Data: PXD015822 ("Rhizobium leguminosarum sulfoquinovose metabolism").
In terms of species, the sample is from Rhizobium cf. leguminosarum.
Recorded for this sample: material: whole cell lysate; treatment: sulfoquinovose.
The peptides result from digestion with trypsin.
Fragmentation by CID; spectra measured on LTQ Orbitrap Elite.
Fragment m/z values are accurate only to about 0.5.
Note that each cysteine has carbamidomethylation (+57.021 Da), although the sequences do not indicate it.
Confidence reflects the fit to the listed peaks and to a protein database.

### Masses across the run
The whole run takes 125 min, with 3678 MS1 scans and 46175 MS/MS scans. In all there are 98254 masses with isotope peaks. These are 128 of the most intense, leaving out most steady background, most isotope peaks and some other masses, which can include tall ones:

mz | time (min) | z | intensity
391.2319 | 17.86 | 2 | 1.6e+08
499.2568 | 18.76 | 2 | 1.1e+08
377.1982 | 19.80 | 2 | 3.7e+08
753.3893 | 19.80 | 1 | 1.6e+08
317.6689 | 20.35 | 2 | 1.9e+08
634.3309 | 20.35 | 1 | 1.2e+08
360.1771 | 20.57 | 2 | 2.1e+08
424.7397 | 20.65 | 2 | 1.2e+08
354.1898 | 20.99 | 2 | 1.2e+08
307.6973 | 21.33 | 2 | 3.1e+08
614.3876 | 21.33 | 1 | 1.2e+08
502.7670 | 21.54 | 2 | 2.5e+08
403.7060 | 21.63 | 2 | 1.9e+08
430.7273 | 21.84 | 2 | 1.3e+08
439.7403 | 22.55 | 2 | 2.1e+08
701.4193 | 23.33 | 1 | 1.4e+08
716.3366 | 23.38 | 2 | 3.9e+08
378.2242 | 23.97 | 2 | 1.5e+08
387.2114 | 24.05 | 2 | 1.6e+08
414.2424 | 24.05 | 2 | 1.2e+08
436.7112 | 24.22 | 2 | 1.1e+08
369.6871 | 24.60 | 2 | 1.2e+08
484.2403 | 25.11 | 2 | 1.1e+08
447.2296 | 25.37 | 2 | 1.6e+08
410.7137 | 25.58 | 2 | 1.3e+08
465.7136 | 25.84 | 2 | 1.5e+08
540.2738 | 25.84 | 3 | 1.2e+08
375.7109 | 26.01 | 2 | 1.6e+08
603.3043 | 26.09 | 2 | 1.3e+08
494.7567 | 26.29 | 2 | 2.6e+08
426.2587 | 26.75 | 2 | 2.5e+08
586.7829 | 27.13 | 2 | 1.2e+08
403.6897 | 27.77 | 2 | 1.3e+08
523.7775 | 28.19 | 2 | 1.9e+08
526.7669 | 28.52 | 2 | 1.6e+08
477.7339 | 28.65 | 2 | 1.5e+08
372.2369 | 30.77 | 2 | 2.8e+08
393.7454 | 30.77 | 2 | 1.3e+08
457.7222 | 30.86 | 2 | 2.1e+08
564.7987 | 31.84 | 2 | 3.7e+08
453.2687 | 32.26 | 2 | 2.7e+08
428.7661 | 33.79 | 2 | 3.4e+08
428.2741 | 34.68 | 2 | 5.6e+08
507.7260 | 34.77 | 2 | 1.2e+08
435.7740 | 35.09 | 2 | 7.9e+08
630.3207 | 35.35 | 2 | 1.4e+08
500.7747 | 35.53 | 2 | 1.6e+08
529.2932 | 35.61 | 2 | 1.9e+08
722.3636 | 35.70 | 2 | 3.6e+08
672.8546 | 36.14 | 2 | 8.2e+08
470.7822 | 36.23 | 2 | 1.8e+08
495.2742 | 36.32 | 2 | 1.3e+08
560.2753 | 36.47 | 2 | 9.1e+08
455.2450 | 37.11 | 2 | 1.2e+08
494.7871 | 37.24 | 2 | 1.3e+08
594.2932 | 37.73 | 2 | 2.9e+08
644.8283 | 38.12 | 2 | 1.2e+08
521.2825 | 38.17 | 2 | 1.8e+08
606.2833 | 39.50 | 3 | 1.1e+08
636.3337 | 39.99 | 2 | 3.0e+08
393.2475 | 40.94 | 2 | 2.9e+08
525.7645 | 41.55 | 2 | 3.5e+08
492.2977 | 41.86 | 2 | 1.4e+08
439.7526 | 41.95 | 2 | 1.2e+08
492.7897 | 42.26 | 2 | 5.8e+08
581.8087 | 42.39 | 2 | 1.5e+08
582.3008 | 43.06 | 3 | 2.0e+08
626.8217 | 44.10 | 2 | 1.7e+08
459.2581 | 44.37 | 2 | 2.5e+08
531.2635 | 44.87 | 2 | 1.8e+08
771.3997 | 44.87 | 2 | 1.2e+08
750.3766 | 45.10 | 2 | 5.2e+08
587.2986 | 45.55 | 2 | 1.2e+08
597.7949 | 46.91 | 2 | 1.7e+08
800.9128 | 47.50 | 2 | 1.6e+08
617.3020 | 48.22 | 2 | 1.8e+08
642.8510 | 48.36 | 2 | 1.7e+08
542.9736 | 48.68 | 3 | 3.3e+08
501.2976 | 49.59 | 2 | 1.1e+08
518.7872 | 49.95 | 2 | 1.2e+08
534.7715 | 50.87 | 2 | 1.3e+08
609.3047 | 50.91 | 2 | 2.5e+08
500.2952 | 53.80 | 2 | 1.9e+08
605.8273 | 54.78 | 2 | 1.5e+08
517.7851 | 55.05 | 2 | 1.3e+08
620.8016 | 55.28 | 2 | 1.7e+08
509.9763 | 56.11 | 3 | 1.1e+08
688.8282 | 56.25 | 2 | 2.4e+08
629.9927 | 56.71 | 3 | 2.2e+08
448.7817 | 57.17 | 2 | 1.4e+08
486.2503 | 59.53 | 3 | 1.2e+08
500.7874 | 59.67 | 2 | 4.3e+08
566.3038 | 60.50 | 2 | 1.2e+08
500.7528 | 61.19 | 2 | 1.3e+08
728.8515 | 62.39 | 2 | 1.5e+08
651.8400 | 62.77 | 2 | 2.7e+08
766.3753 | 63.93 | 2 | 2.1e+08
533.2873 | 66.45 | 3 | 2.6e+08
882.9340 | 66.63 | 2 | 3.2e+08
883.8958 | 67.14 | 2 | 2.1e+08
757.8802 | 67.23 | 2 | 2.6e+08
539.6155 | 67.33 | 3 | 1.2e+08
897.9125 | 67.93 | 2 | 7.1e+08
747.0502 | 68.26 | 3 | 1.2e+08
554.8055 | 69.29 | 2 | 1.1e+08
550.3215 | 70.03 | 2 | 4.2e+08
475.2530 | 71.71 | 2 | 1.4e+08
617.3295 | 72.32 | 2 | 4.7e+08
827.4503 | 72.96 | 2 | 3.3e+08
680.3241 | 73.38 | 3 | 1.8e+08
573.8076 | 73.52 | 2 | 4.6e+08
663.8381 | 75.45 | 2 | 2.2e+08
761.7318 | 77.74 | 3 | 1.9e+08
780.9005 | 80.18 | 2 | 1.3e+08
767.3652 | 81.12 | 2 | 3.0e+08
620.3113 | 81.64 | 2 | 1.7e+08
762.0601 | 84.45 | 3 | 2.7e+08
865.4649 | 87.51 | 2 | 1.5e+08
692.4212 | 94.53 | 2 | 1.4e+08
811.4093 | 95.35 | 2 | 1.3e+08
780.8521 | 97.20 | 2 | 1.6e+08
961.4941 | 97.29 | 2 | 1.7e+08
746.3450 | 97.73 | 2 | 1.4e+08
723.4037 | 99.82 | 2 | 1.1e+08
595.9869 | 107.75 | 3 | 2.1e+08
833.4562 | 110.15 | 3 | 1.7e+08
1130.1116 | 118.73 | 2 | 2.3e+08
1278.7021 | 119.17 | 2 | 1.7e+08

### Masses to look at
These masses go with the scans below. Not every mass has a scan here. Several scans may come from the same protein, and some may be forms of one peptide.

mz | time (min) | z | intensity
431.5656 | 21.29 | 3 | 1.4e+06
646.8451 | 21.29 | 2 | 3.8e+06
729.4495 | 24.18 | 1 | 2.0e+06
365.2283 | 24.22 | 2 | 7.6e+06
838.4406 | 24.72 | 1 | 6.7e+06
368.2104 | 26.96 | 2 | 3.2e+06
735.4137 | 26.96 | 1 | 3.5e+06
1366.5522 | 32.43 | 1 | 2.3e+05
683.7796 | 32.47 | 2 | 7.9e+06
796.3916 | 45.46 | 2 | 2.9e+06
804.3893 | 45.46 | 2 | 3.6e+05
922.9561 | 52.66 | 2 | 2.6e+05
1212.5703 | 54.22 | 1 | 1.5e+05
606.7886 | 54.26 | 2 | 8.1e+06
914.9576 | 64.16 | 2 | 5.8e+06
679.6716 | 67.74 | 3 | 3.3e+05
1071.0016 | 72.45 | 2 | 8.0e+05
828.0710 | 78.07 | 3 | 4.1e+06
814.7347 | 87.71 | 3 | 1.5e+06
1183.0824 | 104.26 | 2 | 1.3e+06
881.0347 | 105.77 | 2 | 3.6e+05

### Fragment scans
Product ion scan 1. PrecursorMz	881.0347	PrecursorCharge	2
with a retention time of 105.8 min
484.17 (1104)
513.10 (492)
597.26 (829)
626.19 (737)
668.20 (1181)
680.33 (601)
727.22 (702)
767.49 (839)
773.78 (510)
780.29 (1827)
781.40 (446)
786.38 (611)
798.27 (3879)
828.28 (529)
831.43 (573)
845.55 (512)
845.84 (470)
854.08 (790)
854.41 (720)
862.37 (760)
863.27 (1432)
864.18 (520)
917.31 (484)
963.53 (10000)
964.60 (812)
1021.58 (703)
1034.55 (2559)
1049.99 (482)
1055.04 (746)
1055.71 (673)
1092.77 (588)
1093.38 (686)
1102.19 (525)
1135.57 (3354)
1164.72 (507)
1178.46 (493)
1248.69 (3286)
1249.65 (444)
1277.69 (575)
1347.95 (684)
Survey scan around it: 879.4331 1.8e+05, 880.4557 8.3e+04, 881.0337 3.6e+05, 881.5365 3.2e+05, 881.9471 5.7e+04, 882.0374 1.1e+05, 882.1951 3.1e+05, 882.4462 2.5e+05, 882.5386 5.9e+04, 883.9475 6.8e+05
Ranking:
1) GQDLVITAPVVALPLVR [secure]
Source protein: Peptidase M29 (A4U53_30925, A0A179BFF3, Rhizobium leguminosarum)
Peak labels: 963.53 y(9), 798.27 b(8), 1135.57 y(11), 1248.69 y(12), 1034.55 y(10), 780.29 b(8)-H2O, 668.20 y(6), 484.17 y(4), 767.49 y(7), 597.26 y(5), 964.60 y(9) isotope, 626.19 b(6), 727.22 b(7), 1093.38 b(11), 1277.69 b(13), 513.10 b(5)

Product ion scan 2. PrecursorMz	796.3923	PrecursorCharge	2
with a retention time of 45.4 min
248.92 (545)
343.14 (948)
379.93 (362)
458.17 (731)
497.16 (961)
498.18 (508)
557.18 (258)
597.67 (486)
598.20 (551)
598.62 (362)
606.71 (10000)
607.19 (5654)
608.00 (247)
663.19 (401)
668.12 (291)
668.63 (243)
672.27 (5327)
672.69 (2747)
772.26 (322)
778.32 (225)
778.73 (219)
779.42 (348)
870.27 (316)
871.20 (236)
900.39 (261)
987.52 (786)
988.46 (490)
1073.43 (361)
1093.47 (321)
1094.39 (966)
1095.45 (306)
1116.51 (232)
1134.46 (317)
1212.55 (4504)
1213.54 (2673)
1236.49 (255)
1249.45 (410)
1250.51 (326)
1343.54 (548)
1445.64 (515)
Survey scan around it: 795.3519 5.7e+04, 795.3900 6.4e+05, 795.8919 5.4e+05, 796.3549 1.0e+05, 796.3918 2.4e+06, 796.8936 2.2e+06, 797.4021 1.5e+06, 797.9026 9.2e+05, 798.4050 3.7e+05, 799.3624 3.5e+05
Ranking:
1) TFMPQSQNTVDPVK [secure]
Source protein: Peptidase M29 (A4U53_30925, A0A179BFF3, Rhizobium leguminosarum)
Peak labels: 606.71 y(11)++, 672.27 y(12)++, 1212.55 y(11), 1213.54 y(11) isotope, 343.14 y(3), 987.52 y(9), 458.17 y(4), 1343.54 y(12), 248.92 b(2), 1445.64 b(13), 988.46 y(9) isotope, 1249.45 b(11), 379.93 b(3), 1250.51 b(11) isotope, 772.26 y(7), 1134.46 b(10), 900.39 y(8), 557.18 y(5), 1116.51 b(10)-H2O

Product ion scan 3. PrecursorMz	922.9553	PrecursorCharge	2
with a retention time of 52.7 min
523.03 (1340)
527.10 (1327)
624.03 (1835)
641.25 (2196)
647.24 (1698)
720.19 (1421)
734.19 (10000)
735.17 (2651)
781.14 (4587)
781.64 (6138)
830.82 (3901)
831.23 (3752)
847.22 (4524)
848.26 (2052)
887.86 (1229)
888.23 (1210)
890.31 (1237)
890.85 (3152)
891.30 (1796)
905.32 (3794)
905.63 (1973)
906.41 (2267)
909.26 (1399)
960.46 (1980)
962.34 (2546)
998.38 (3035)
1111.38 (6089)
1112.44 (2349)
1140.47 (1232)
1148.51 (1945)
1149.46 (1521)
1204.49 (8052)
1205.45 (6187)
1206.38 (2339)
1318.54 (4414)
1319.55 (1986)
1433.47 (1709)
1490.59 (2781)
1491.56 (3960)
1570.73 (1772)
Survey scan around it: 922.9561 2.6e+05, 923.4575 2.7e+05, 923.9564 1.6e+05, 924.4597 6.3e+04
Ranking:
1) LAVAGDNPM[+15.9949]LLSEQDAGK [secure]
Source protein: Peptidase M29 (A4U53_30925, A0A179BFF3, Rhizobium leguminosarum)
Peak labels: 734.19 y(7), 1204.49 y(11), 1205.45 y(11) isotope, 781.64 y(15)++, 1111.38 b(11), 847.22 y(8), 1318.54 y(12), 830.82 y(16)++, 998.38 b(10), 1490.59 y(14), 735.17 y(7) isotope, 1112.44 b(11) isotope, 641.25 b(7), 848.26 y(8) isotope, 1319.55 y(12) isotope, 960.46 y(9), 1570.73 b(15), 1433.47 y(13), 647.24 y(6), 720.19 b(8)-H2O, 527.10 b(6)

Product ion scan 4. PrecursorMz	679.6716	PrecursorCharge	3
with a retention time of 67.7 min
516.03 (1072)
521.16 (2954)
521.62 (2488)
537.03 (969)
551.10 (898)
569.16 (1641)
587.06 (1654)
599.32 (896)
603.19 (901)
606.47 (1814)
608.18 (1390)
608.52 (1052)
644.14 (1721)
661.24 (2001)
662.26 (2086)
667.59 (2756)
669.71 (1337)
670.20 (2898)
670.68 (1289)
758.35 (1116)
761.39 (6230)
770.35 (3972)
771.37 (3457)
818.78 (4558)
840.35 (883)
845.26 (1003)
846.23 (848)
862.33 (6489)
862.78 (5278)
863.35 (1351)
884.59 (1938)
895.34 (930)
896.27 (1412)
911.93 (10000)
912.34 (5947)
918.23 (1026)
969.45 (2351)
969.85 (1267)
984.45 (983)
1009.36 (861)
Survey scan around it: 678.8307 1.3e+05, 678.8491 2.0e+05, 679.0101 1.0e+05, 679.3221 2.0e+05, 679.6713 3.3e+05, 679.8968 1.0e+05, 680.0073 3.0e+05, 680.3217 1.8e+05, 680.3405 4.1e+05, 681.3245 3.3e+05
Ranking:
1) VDVSDPVAAWTEHNANLAK [probable]
Source protein: a variant or close relative of Peptidase M29 (A4U53_30925, A0A179BFF3, Rhizobium leguminosarum)
Peak labels: 911.93 y(17)++, 862.33 y(16)++, 761.39 y(14)++ or b(14)++, 818.78 y(15)++, 969.45 y(18)++, 896.27 y(8)

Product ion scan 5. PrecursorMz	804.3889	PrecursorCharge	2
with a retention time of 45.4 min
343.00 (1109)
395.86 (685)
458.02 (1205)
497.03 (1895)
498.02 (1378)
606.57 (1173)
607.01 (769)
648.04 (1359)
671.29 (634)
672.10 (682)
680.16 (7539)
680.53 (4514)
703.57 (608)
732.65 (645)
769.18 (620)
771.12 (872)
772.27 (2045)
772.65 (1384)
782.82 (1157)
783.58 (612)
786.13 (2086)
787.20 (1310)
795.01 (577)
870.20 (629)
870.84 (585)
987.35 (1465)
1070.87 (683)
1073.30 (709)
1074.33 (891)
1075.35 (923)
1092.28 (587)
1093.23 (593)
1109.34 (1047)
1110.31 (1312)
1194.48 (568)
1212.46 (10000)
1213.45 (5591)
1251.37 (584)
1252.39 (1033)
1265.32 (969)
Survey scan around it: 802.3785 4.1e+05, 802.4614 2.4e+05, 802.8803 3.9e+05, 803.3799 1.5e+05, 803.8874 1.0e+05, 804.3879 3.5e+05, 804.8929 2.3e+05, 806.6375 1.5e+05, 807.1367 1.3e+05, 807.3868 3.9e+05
Relative to scan 2, the neutral mass is about 15.99 Da heavier. The peaks in common include that scan's y(3), y(4), y(7), y(9), y(11) and y(11)++. Moved by the same mass, divided by the ion's charge: that scan's b(3) to 395.86, b(11) to 1265.32, y(12)++ to 680.53.
Ranking:
1) TFM[+15.9949]PQSQNTVDPVK [probable]
Source protein: Peptidase M29 (A4U53_30925, A0A179BFF3, Rhizobium leguminosarum)
Peak labels: 1212.46 y(11), 1213.45 y(11) isotope, 680.53 y(12)++, 772.27 y(7), 987.35 y(9), 458.02 y(4), 606.57 y(11)++, 343.00 y(3), 1265.32 b(11), 395.86 b(3), 671.29 y(12)-H2O++, 1194.48 y(11)-H2O

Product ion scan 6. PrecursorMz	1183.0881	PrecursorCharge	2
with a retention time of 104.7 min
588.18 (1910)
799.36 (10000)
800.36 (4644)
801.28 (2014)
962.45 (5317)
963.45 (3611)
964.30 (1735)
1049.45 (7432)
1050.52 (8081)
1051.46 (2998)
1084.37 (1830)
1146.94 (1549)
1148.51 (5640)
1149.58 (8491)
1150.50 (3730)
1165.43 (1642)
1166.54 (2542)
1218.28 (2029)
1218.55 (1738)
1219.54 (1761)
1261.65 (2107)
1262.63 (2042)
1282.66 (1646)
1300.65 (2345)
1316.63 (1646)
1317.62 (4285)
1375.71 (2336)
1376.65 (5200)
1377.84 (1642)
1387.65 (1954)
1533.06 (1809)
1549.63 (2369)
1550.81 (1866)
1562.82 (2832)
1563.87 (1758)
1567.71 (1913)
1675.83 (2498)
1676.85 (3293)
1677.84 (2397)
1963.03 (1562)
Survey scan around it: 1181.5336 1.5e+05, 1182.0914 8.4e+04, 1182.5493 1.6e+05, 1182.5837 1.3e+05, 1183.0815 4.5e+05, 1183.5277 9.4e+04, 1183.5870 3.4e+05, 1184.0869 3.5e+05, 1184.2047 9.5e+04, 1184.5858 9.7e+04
Ranking:
1) ISNFDINWNIVSYPNPSWAK [probable]
Source protein: Peptidase M29 (A4U53_30925, A0A179BFF3, Rhizobium leguminosarum)
Peak labels: 799.36 y(7), 1049.45 y(9), 1148.51 y(10), 962.45 y(8), 800.36 y(7) isotope, 963.45 y(8) isotope, 1675.83 y(14), 1549.63 b(13)-NH3, 1375.71 y(12), 1261.65 y(11), 1262.63 y(11) isotope, 588.18 y(5), 1550.81 b(13)-NH3 isotope, 1316.63 b(11)

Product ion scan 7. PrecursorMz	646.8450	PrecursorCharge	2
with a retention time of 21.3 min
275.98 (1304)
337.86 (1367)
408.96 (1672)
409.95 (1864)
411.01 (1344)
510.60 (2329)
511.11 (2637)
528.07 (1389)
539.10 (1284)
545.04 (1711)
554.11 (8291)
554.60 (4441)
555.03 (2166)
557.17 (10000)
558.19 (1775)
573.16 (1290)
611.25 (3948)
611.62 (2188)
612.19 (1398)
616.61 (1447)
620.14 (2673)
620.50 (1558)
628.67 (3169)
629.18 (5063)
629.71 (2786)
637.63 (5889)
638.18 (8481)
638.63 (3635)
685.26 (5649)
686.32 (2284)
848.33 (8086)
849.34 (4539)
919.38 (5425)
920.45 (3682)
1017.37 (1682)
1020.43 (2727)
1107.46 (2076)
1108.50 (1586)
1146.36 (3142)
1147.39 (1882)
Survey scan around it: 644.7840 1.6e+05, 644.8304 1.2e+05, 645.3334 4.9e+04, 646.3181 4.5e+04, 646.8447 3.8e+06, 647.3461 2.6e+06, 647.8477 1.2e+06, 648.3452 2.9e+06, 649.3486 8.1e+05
Ranking:
1) ANSTAYKPALEK [secure]
Source protein: Peptidase M29 (A4U53_30925, A0A179BFF3, Rhizobium leguminosarum)
Peak labels: 557.17 y(5), 638.18 prec-H2O++, 554.11 y(10)++, 848.33 y(7), 685.26 y(6), 919.38 y(8), 849.34 y(7) isotope, 611.25 y(11)++, 920.45 y(8) isotope, 1146.36 b(11), 1020.43 y(9), 511.11 y(9)++, 686.32 y(6) isotope, 1107.46 y(10), 1147.39 b(11) isotope, 558.19 y(5) isotope, 1017.37 b(10), 1108.50 y(10) isotope, 275.98 y(2), 539.10 y(5)-H2O

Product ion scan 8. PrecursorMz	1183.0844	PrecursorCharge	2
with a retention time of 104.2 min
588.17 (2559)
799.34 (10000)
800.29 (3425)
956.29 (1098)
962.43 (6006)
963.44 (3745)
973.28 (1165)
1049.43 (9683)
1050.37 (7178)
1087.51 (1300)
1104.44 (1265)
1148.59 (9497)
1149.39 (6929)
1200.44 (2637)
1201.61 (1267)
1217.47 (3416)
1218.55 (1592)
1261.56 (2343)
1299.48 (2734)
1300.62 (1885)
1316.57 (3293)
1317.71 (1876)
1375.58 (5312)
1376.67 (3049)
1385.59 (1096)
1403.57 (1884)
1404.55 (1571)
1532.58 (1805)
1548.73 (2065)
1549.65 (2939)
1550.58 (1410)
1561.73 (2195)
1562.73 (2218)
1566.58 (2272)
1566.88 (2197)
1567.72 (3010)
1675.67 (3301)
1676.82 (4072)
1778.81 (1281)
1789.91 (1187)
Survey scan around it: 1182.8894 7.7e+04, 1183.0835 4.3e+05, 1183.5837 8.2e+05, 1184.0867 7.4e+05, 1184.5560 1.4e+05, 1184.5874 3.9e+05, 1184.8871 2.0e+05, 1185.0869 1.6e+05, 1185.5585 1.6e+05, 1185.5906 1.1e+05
Same precursor as scan 6. Shared peaks include that scan's y(5), y(7), y(8), y(9), y(10), y(11), y(12) and y(14).
Ranking:
1) ISNFDINWNIVSYPNPSWAK [probable]
Source protein: Peptidase M29 (A4U53_30925, A0A179BFF3, Rhizobium leguminosarum)
Peak labels: 799.34 y(7), 1049.43 y(9), 1148.59 y(10), 1050.37 y(9) isotope, 1149.39 y(10) isotope, 962.43 y(8), 1375.58 y(12), 1676.82 y(14) isotope, 963.44 y(8) isotope, 800.29 y(7) isotope, 1217.47 b(10), 1675.67 y(14), 1316.57 b(11), 1376.67 y(12) isotope, 1549.65 b(13)-NH3, 1299.48 b(11)-NH3, 1200.44 b(10)-NH3, 588.17 y(5), 1261.56 y(11), 1566.58 b(13), 1562.73 y(13) isotope, 1561.73 y(13), 1548.73 b(13)-H2O, 1300.62 b(11)-NH3 isotope, 1403.57 b(12), 1317.71 b(11) isotope, 1218.55 b(10) isotope, 1404.55 b(12) isotope, 1550.58 b(13)-NH3 isotope, 1087.51 b(9)-NH3, 1201.61 b(10)-NH3 isotope, 1104.44 b(9), 973.28 b(8)-NH3, 1385.59 b(12)-H2O

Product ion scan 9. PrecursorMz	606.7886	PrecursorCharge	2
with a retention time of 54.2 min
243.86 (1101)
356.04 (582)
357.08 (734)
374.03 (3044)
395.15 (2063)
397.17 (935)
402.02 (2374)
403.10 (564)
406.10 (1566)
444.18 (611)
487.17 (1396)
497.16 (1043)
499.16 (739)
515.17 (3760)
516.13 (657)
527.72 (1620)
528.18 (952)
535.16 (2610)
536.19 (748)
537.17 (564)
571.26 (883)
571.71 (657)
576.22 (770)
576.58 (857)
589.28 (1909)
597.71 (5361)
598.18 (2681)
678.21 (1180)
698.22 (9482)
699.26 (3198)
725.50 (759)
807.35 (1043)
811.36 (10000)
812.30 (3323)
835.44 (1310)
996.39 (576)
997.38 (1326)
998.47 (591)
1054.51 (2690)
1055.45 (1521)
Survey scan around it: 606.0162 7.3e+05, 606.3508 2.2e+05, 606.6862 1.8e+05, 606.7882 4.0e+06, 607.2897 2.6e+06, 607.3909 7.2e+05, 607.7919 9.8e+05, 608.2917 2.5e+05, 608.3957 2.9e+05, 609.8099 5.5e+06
Ranking:
1) ASGWLYEGMAK [secure]
Source protein: Peptidase M29 (A4U53_30925, A0A179BFF3, Rhizobium leguminosarum)
Peak labels: 811.36 y(7), 698.22 y(6), 597.71 prec-H2O++, 515.17 b(5), 812.30 y(7) isotope, 699.26 y(6) isotope, 374.03 a(4), 1054.51 y(9), 535.16 y(5), 402.02 b(4), 527.72 y(9)++, 406.10 y(4), 1055.45 y(9) isotope, 487.17 a(5), 997.38 y(8), 678.21 b(6), 497.16 b(5)-H2O, 807.35 b(7), 397.17 y(7)-H2O++, 571.26 y(10)++, 536.19 y(5) isotope, 499.16 y(8)++, 516.13 b(5) isotope, 998.47 y(8) isotope, 403.10 b(4) isotope

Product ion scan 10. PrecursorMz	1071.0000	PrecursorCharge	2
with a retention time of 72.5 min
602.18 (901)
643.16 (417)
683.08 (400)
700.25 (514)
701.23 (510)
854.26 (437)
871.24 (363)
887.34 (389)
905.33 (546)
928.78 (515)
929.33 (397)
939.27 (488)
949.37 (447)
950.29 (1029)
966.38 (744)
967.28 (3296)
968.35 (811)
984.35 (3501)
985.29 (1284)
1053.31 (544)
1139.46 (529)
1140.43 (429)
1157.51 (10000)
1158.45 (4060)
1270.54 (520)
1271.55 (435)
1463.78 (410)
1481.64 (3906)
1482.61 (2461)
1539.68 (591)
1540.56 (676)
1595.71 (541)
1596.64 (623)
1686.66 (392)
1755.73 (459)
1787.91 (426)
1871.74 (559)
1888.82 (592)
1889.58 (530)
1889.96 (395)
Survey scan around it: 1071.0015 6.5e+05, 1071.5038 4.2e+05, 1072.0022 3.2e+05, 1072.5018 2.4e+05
Ranking:
1) NGITCNPNIPTEEVFTTPH [secure]
Source protein: Peptidase M29 (A4U53_30925, A0A179BFF3, Rhizobium leguminosarum)
Peak labels: 1157.51 y(10), 1158.45 y(10) isotope, 1481.64 y(13), 984.35 b(9), 967.28 b(9)-NH3, 1482.61 y(13) isotope, 985.29 b(9) isotope, 602.18 y(5), 968.35 b(9)-NH3 isotope, 966.38 b(9)-H2O, 1540.56 b(14) isotope, 1596.64 y(14) isotope, 1888.82 b(17), 1539.68 b(14), 1871.74 b(17)-NH3, 1595.71 y(14), 1139.46 y(10)-H2O, 1270.54 y(11), 928.78 y(16)++, 1755.73 y(15), 854.26 b(8)-NH3, 1271.55 y(11) isotope, 1140.43 y(10)-H2O isotope, 1787.91 b(16), 643.16 b(6)-NH3, 1463.78 y(13)-H2O, 1686.66 b(15), 871.24 b(8)

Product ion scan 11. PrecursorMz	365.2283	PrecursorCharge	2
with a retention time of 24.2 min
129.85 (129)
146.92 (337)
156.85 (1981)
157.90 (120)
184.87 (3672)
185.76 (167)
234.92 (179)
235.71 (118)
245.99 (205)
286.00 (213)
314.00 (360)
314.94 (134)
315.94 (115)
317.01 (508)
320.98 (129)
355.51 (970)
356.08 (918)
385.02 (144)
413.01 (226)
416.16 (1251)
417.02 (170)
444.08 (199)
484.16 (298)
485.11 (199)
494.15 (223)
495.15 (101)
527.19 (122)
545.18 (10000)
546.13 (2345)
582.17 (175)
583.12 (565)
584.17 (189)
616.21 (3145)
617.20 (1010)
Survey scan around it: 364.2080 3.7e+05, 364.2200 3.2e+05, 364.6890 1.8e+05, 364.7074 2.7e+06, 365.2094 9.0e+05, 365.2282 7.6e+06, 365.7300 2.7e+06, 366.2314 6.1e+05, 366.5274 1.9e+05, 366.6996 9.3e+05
Ranking:
1) LAEVAVK [probable]
2) LAEAVVK [outside chance]
The fragments do not clearly separate these candidates.
Source protein: Peptidase M29 (A4U53_30925, A0A179BFF3, Rhizobium leguminosarum)
Peak labels (top candidate): 545.18 y(5), 184.87 b(2), 616.21 y(6), 546.13 y(5) isotope, 156.85 a(2), 416.16 y(4), 617.20 y(6) isotope, 356.08 prec-H2O++, 583.12 b(6), 317.01 y(3), 314.00 b(3), 146.92 y(1), 484.16 b(5), 413.01 b(4), 286.00 a(3), 245.99 y(2), 584.17 b(6) isotope, 417.02 y(4) isotope

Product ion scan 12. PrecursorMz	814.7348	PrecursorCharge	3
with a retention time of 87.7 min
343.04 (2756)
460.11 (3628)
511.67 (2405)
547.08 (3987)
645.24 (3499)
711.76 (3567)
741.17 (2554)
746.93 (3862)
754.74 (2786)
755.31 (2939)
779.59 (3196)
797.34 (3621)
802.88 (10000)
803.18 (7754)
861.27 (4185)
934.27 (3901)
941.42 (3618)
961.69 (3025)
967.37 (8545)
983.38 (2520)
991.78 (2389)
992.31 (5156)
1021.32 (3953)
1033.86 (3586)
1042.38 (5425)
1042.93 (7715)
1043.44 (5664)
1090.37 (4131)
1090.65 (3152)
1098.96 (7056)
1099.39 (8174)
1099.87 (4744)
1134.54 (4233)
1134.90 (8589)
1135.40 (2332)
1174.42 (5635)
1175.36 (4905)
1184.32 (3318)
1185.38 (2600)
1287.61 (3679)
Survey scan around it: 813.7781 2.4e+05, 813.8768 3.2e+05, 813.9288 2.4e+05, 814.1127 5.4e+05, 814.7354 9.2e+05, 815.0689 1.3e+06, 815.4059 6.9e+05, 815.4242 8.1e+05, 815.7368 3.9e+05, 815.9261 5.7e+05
Ranking:
1) HAYLAGAGLVSAFYSDEETTLAR [probable]
Source protein: Peptidase M29 (A4U53_30925, A0A179BFF3, Rhizobium leguminosarum)
Peak labels: 1134.90 b(22)++, 1099.39 b(21)++, 1042.93 b(20)++, 992.31 b(19)++, 1021.32 y(9), 934.27 y(8), 460.11 y(4), 941.42 b(18)++, 711.76 b(14)++, 1184.32 y(10), 755.31 b(15)++, 343.04 b(7)++, 1185.38 y(10) isotope, 741.17 b(8), 983.38 b(19)-H2O++ or b(19)-NH3++, 511.67 b(11)-H2O++ or y(9)++

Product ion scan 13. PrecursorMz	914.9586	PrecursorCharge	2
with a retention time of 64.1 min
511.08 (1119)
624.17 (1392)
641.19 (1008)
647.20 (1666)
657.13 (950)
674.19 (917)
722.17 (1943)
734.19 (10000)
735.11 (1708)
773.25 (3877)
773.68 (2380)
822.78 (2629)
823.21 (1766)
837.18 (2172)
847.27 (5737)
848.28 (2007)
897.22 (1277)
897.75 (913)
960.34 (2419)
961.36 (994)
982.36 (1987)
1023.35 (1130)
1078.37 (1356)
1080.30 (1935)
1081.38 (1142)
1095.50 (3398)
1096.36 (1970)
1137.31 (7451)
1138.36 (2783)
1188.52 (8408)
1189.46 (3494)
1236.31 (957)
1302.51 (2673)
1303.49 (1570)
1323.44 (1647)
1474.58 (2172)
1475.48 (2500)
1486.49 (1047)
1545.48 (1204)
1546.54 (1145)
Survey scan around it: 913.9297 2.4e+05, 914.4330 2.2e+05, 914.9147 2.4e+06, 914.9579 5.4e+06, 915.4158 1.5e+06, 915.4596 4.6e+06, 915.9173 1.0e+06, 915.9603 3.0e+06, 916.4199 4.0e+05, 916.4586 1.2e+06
Relative to scan 3, this peptide measures about 15.99 Da lighter. Recurring here: scan 3's b(7), y(6), y(7), y(8) and y(9). Moved by the same mass: scan 3's b(10) to 982.36, b(11) to 1095.50, y(11) to 1188.52, y(12) to 1302.51, y(14) to 1474.58.
Ranking:
1) LAVAGDNPMLLSEQDAGK [secure]
Source protein: Peptidase M29 (A4U53_30925, A0A179BFF3, Rhizobium leguminosarum)
Peak labels: 734.19 y(7), 1188.52 y(11), 847.27 y(8), 773.25 y(15)++, 1189.46 y(11) isotope, 1095.50 b(11), 1302.51 y(12), 822.78 y(16)++, 1475.48 y(14) isotope, 960.34 y(9), 1474.58 y(14), 848.28 y(8) isotope, 982.36 b(10), 1096.36 b(11) isotope, 735.11 y(7) isotope, 647.20 y(6), 1303.49 y(12) isotope, 624.17 b(7)-NH3, 1078.37 b(11)-NH3, 1545.48 y(15), 1546.54 y(15) isotope, 641.19 b(7), 961.36 y(9) isotope

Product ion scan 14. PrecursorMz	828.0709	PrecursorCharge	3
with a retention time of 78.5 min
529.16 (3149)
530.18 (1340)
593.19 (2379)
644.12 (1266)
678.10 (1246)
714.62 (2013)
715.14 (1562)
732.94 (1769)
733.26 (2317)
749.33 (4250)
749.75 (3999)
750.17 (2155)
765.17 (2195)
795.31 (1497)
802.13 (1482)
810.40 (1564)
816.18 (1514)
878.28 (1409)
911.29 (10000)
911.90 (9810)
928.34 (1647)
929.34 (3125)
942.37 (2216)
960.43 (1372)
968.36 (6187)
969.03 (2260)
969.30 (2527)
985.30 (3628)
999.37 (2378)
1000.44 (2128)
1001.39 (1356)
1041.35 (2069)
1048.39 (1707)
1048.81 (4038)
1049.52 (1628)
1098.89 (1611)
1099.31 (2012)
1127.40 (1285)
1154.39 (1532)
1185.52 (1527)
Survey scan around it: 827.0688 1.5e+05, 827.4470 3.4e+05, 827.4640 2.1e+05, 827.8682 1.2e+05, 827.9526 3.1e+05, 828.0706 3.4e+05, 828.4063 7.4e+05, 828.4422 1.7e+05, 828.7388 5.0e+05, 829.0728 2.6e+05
Ranking:
1) N[+0.9840]GITCNPNIPTEEVFTTPHALR [uncertain]
2) NGITCNPN[+0.9840]IPTEEVFTTPHALR [outside chance]
3) NGITCN[+0.9840]PNIPTEEVFTTPHALR [outside chance]
The peaks do not settle the modification site.
Source protein: Peptidase M29 (A4U53_30925, A0A179BFF3, Rhizobium leguminosarum), if the peptide is right
Peak labels (top candidate): 911.29 y(16)++, 968.36 y(17)++, 749.33 y(13)++, 1048.81 y(18)++, 985.30 b(9), 529.16 b(5)-H2O, 593.19 y(5), 942.37 y(8), 1041.35 y(9), 1099.31 y(19)++, 1154.39 b(21)++, 795.31 y(7), 530.18 b(5)-H2O isotope, 644.12 b(6)-NH3

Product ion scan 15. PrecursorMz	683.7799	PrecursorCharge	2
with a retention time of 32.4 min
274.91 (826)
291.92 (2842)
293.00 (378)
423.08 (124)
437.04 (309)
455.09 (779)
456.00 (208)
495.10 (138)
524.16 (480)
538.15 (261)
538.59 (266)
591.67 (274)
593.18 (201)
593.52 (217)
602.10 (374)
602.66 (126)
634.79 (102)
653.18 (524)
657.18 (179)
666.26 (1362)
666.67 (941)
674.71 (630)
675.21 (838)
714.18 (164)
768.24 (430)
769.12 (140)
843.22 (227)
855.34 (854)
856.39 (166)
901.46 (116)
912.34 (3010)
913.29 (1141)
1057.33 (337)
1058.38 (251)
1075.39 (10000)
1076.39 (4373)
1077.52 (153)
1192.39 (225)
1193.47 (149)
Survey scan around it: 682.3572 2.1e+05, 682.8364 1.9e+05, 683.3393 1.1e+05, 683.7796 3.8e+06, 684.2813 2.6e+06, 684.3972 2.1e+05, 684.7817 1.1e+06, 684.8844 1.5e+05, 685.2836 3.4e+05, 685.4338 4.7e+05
Ranking:
1) YQYGSDESFDR [secure]
Source protein: Peptidase M29 (A4U53_30925, A0A179BFF3, Rhizobium leguminosarum)
Peak labels: 1075.39 y(9), 1076.39 y(9) isotope, 912.34 y(8), 291.92 b(2), 855.34 y(7), 274.91 b(2)-NH3, 455.09 b(3), 674.71 prec-H2O++, 653.18 y(5), 524.16 y(4), 768.24 y(6), 602.10 y(10)++, 1057.33 y(9)-H2O, 538.15 y(9)++, 843.22 b(7), 1192.39 b(10), 456.00 b(3) isotope, 593.18 y(10)-H2O++, 856.39 y(7) isotope, 714.18 b(6), 1193.47 b(10) isotope, 769.12 y(6) isotope, 495.10 b(4)-NH3

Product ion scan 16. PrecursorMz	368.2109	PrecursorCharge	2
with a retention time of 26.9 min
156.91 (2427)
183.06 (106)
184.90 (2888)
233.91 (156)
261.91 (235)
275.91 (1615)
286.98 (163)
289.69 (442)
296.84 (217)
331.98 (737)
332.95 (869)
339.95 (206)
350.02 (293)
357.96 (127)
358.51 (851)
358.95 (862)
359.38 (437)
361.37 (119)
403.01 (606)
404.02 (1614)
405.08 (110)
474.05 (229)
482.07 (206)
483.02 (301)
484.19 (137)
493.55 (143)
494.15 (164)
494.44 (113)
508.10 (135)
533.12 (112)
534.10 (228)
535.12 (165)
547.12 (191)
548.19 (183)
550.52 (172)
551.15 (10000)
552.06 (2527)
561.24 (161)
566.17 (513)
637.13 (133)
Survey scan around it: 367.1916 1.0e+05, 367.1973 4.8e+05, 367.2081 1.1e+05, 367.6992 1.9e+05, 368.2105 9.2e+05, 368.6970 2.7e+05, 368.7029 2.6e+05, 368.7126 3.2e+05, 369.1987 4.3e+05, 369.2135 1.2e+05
Ranking:
1) AIFAASR [secure]
Source protein: Peptidase M29 (A4U53_30925, A0A179BFF3, Rhizobium leguminosarum)
Peak labels: 551.15 y(5), 184.90 b(2), 552.06 y(5) isotope, 156.91 a(2) or y(1)-H2O, 275.91 y(5)++, 404.02 y(4), 332.95 y(3), 358.95 prec-H2O++, 331.98 b(3), 403.01 b(4), 261.91 y(2), 474.05 b(5), 534.10 y(5)-NH3, 405.08 y(4) isotope

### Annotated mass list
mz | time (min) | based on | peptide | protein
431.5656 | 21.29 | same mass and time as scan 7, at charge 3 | ANSTAYKPALEK | Peptidase M29 (A0A179BFF3)
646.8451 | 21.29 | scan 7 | ANSTAYKPALEK | Peptidase M29 (A0A179BFF3)
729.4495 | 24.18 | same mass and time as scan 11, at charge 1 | LAEVAVK | Peptidase M29 (A0A179BFF3)
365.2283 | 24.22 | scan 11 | LAEVAVK | Peptidase M29 (A0A179BFF3)
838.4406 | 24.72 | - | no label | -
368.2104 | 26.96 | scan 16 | AIFAASR | Peptidase M29 (A0A179BFF3)
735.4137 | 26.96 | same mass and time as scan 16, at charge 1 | AIFAASR | Peptidase M29 (A0A179BFF3)
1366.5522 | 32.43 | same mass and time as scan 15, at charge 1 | YQYGSDESFDR | Peptidase M29 (A0A179BFF3)
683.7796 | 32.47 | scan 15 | YQYGSDESFDR | Peptidase M29 (A0A179BFF3)
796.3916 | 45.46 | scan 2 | TFMPQSQNTVDPVK | Peptidase M29 (A0A179BFF3)
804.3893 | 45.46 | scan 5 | TFM[+15.9949]PQSQNTVDPVK | Peptidase M29 (A0A179BFF3)
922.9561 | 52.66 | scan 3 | LAVAGDNPM[+15.9949]LLSEQDAGK | Peptidase M29 (A0A179BFF3)
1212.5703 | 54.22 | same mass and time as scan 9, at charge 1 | ASGWLYEGMAK | Peptidase M29 (A0A179BFF3)
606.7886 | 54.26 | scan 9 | ASGWLYEGMAK | Peptidase M29 (A0A179BFF3)
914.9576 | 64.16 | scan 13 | LAVAGDNPMLLSEQDAGK | Peptidase M29 (A0A179BFF3)
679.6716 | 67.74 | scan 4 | VDVSDPVAAWTEHNANLAK | a variant or close relative of Peptidase M29 (A0A179BFF3)
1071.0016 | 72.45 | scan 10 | NGITCNPNIPTEEVFTTPH | Peptidase M29 (A0A179BFF3)
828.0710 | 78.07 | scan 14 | N[+0.9840]GITCNPNIPTEEVFTTPHALR (uncertain) | Peptidase M29 (A0A179BFF3), if the peptide is right
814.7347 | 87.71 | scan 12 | HAYLAGAGLVSAFYSDEETTLAR | Peptidase M29 (A0A179BFF3)
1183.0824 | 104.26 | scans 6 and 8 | ISNFDINWNIVSYPNPSWAK | Peptidase M29 (A0A179BFF3)
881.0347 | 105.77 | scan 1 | GQDLVITAPVVALPLVR | Peptidase M29 (A0A179BFF3)

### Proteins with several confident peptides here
- Scans 1, 2, 3, 4, 5, 6, 7, 8, 9, 10, 11, 12, 13, 15 and 16: 12 peptides of Peptidase M29 (A4U53_30925, A0A179BFF3, Rhizobium leguminosarum) or of its close relatives. Scan 14 may belong here too.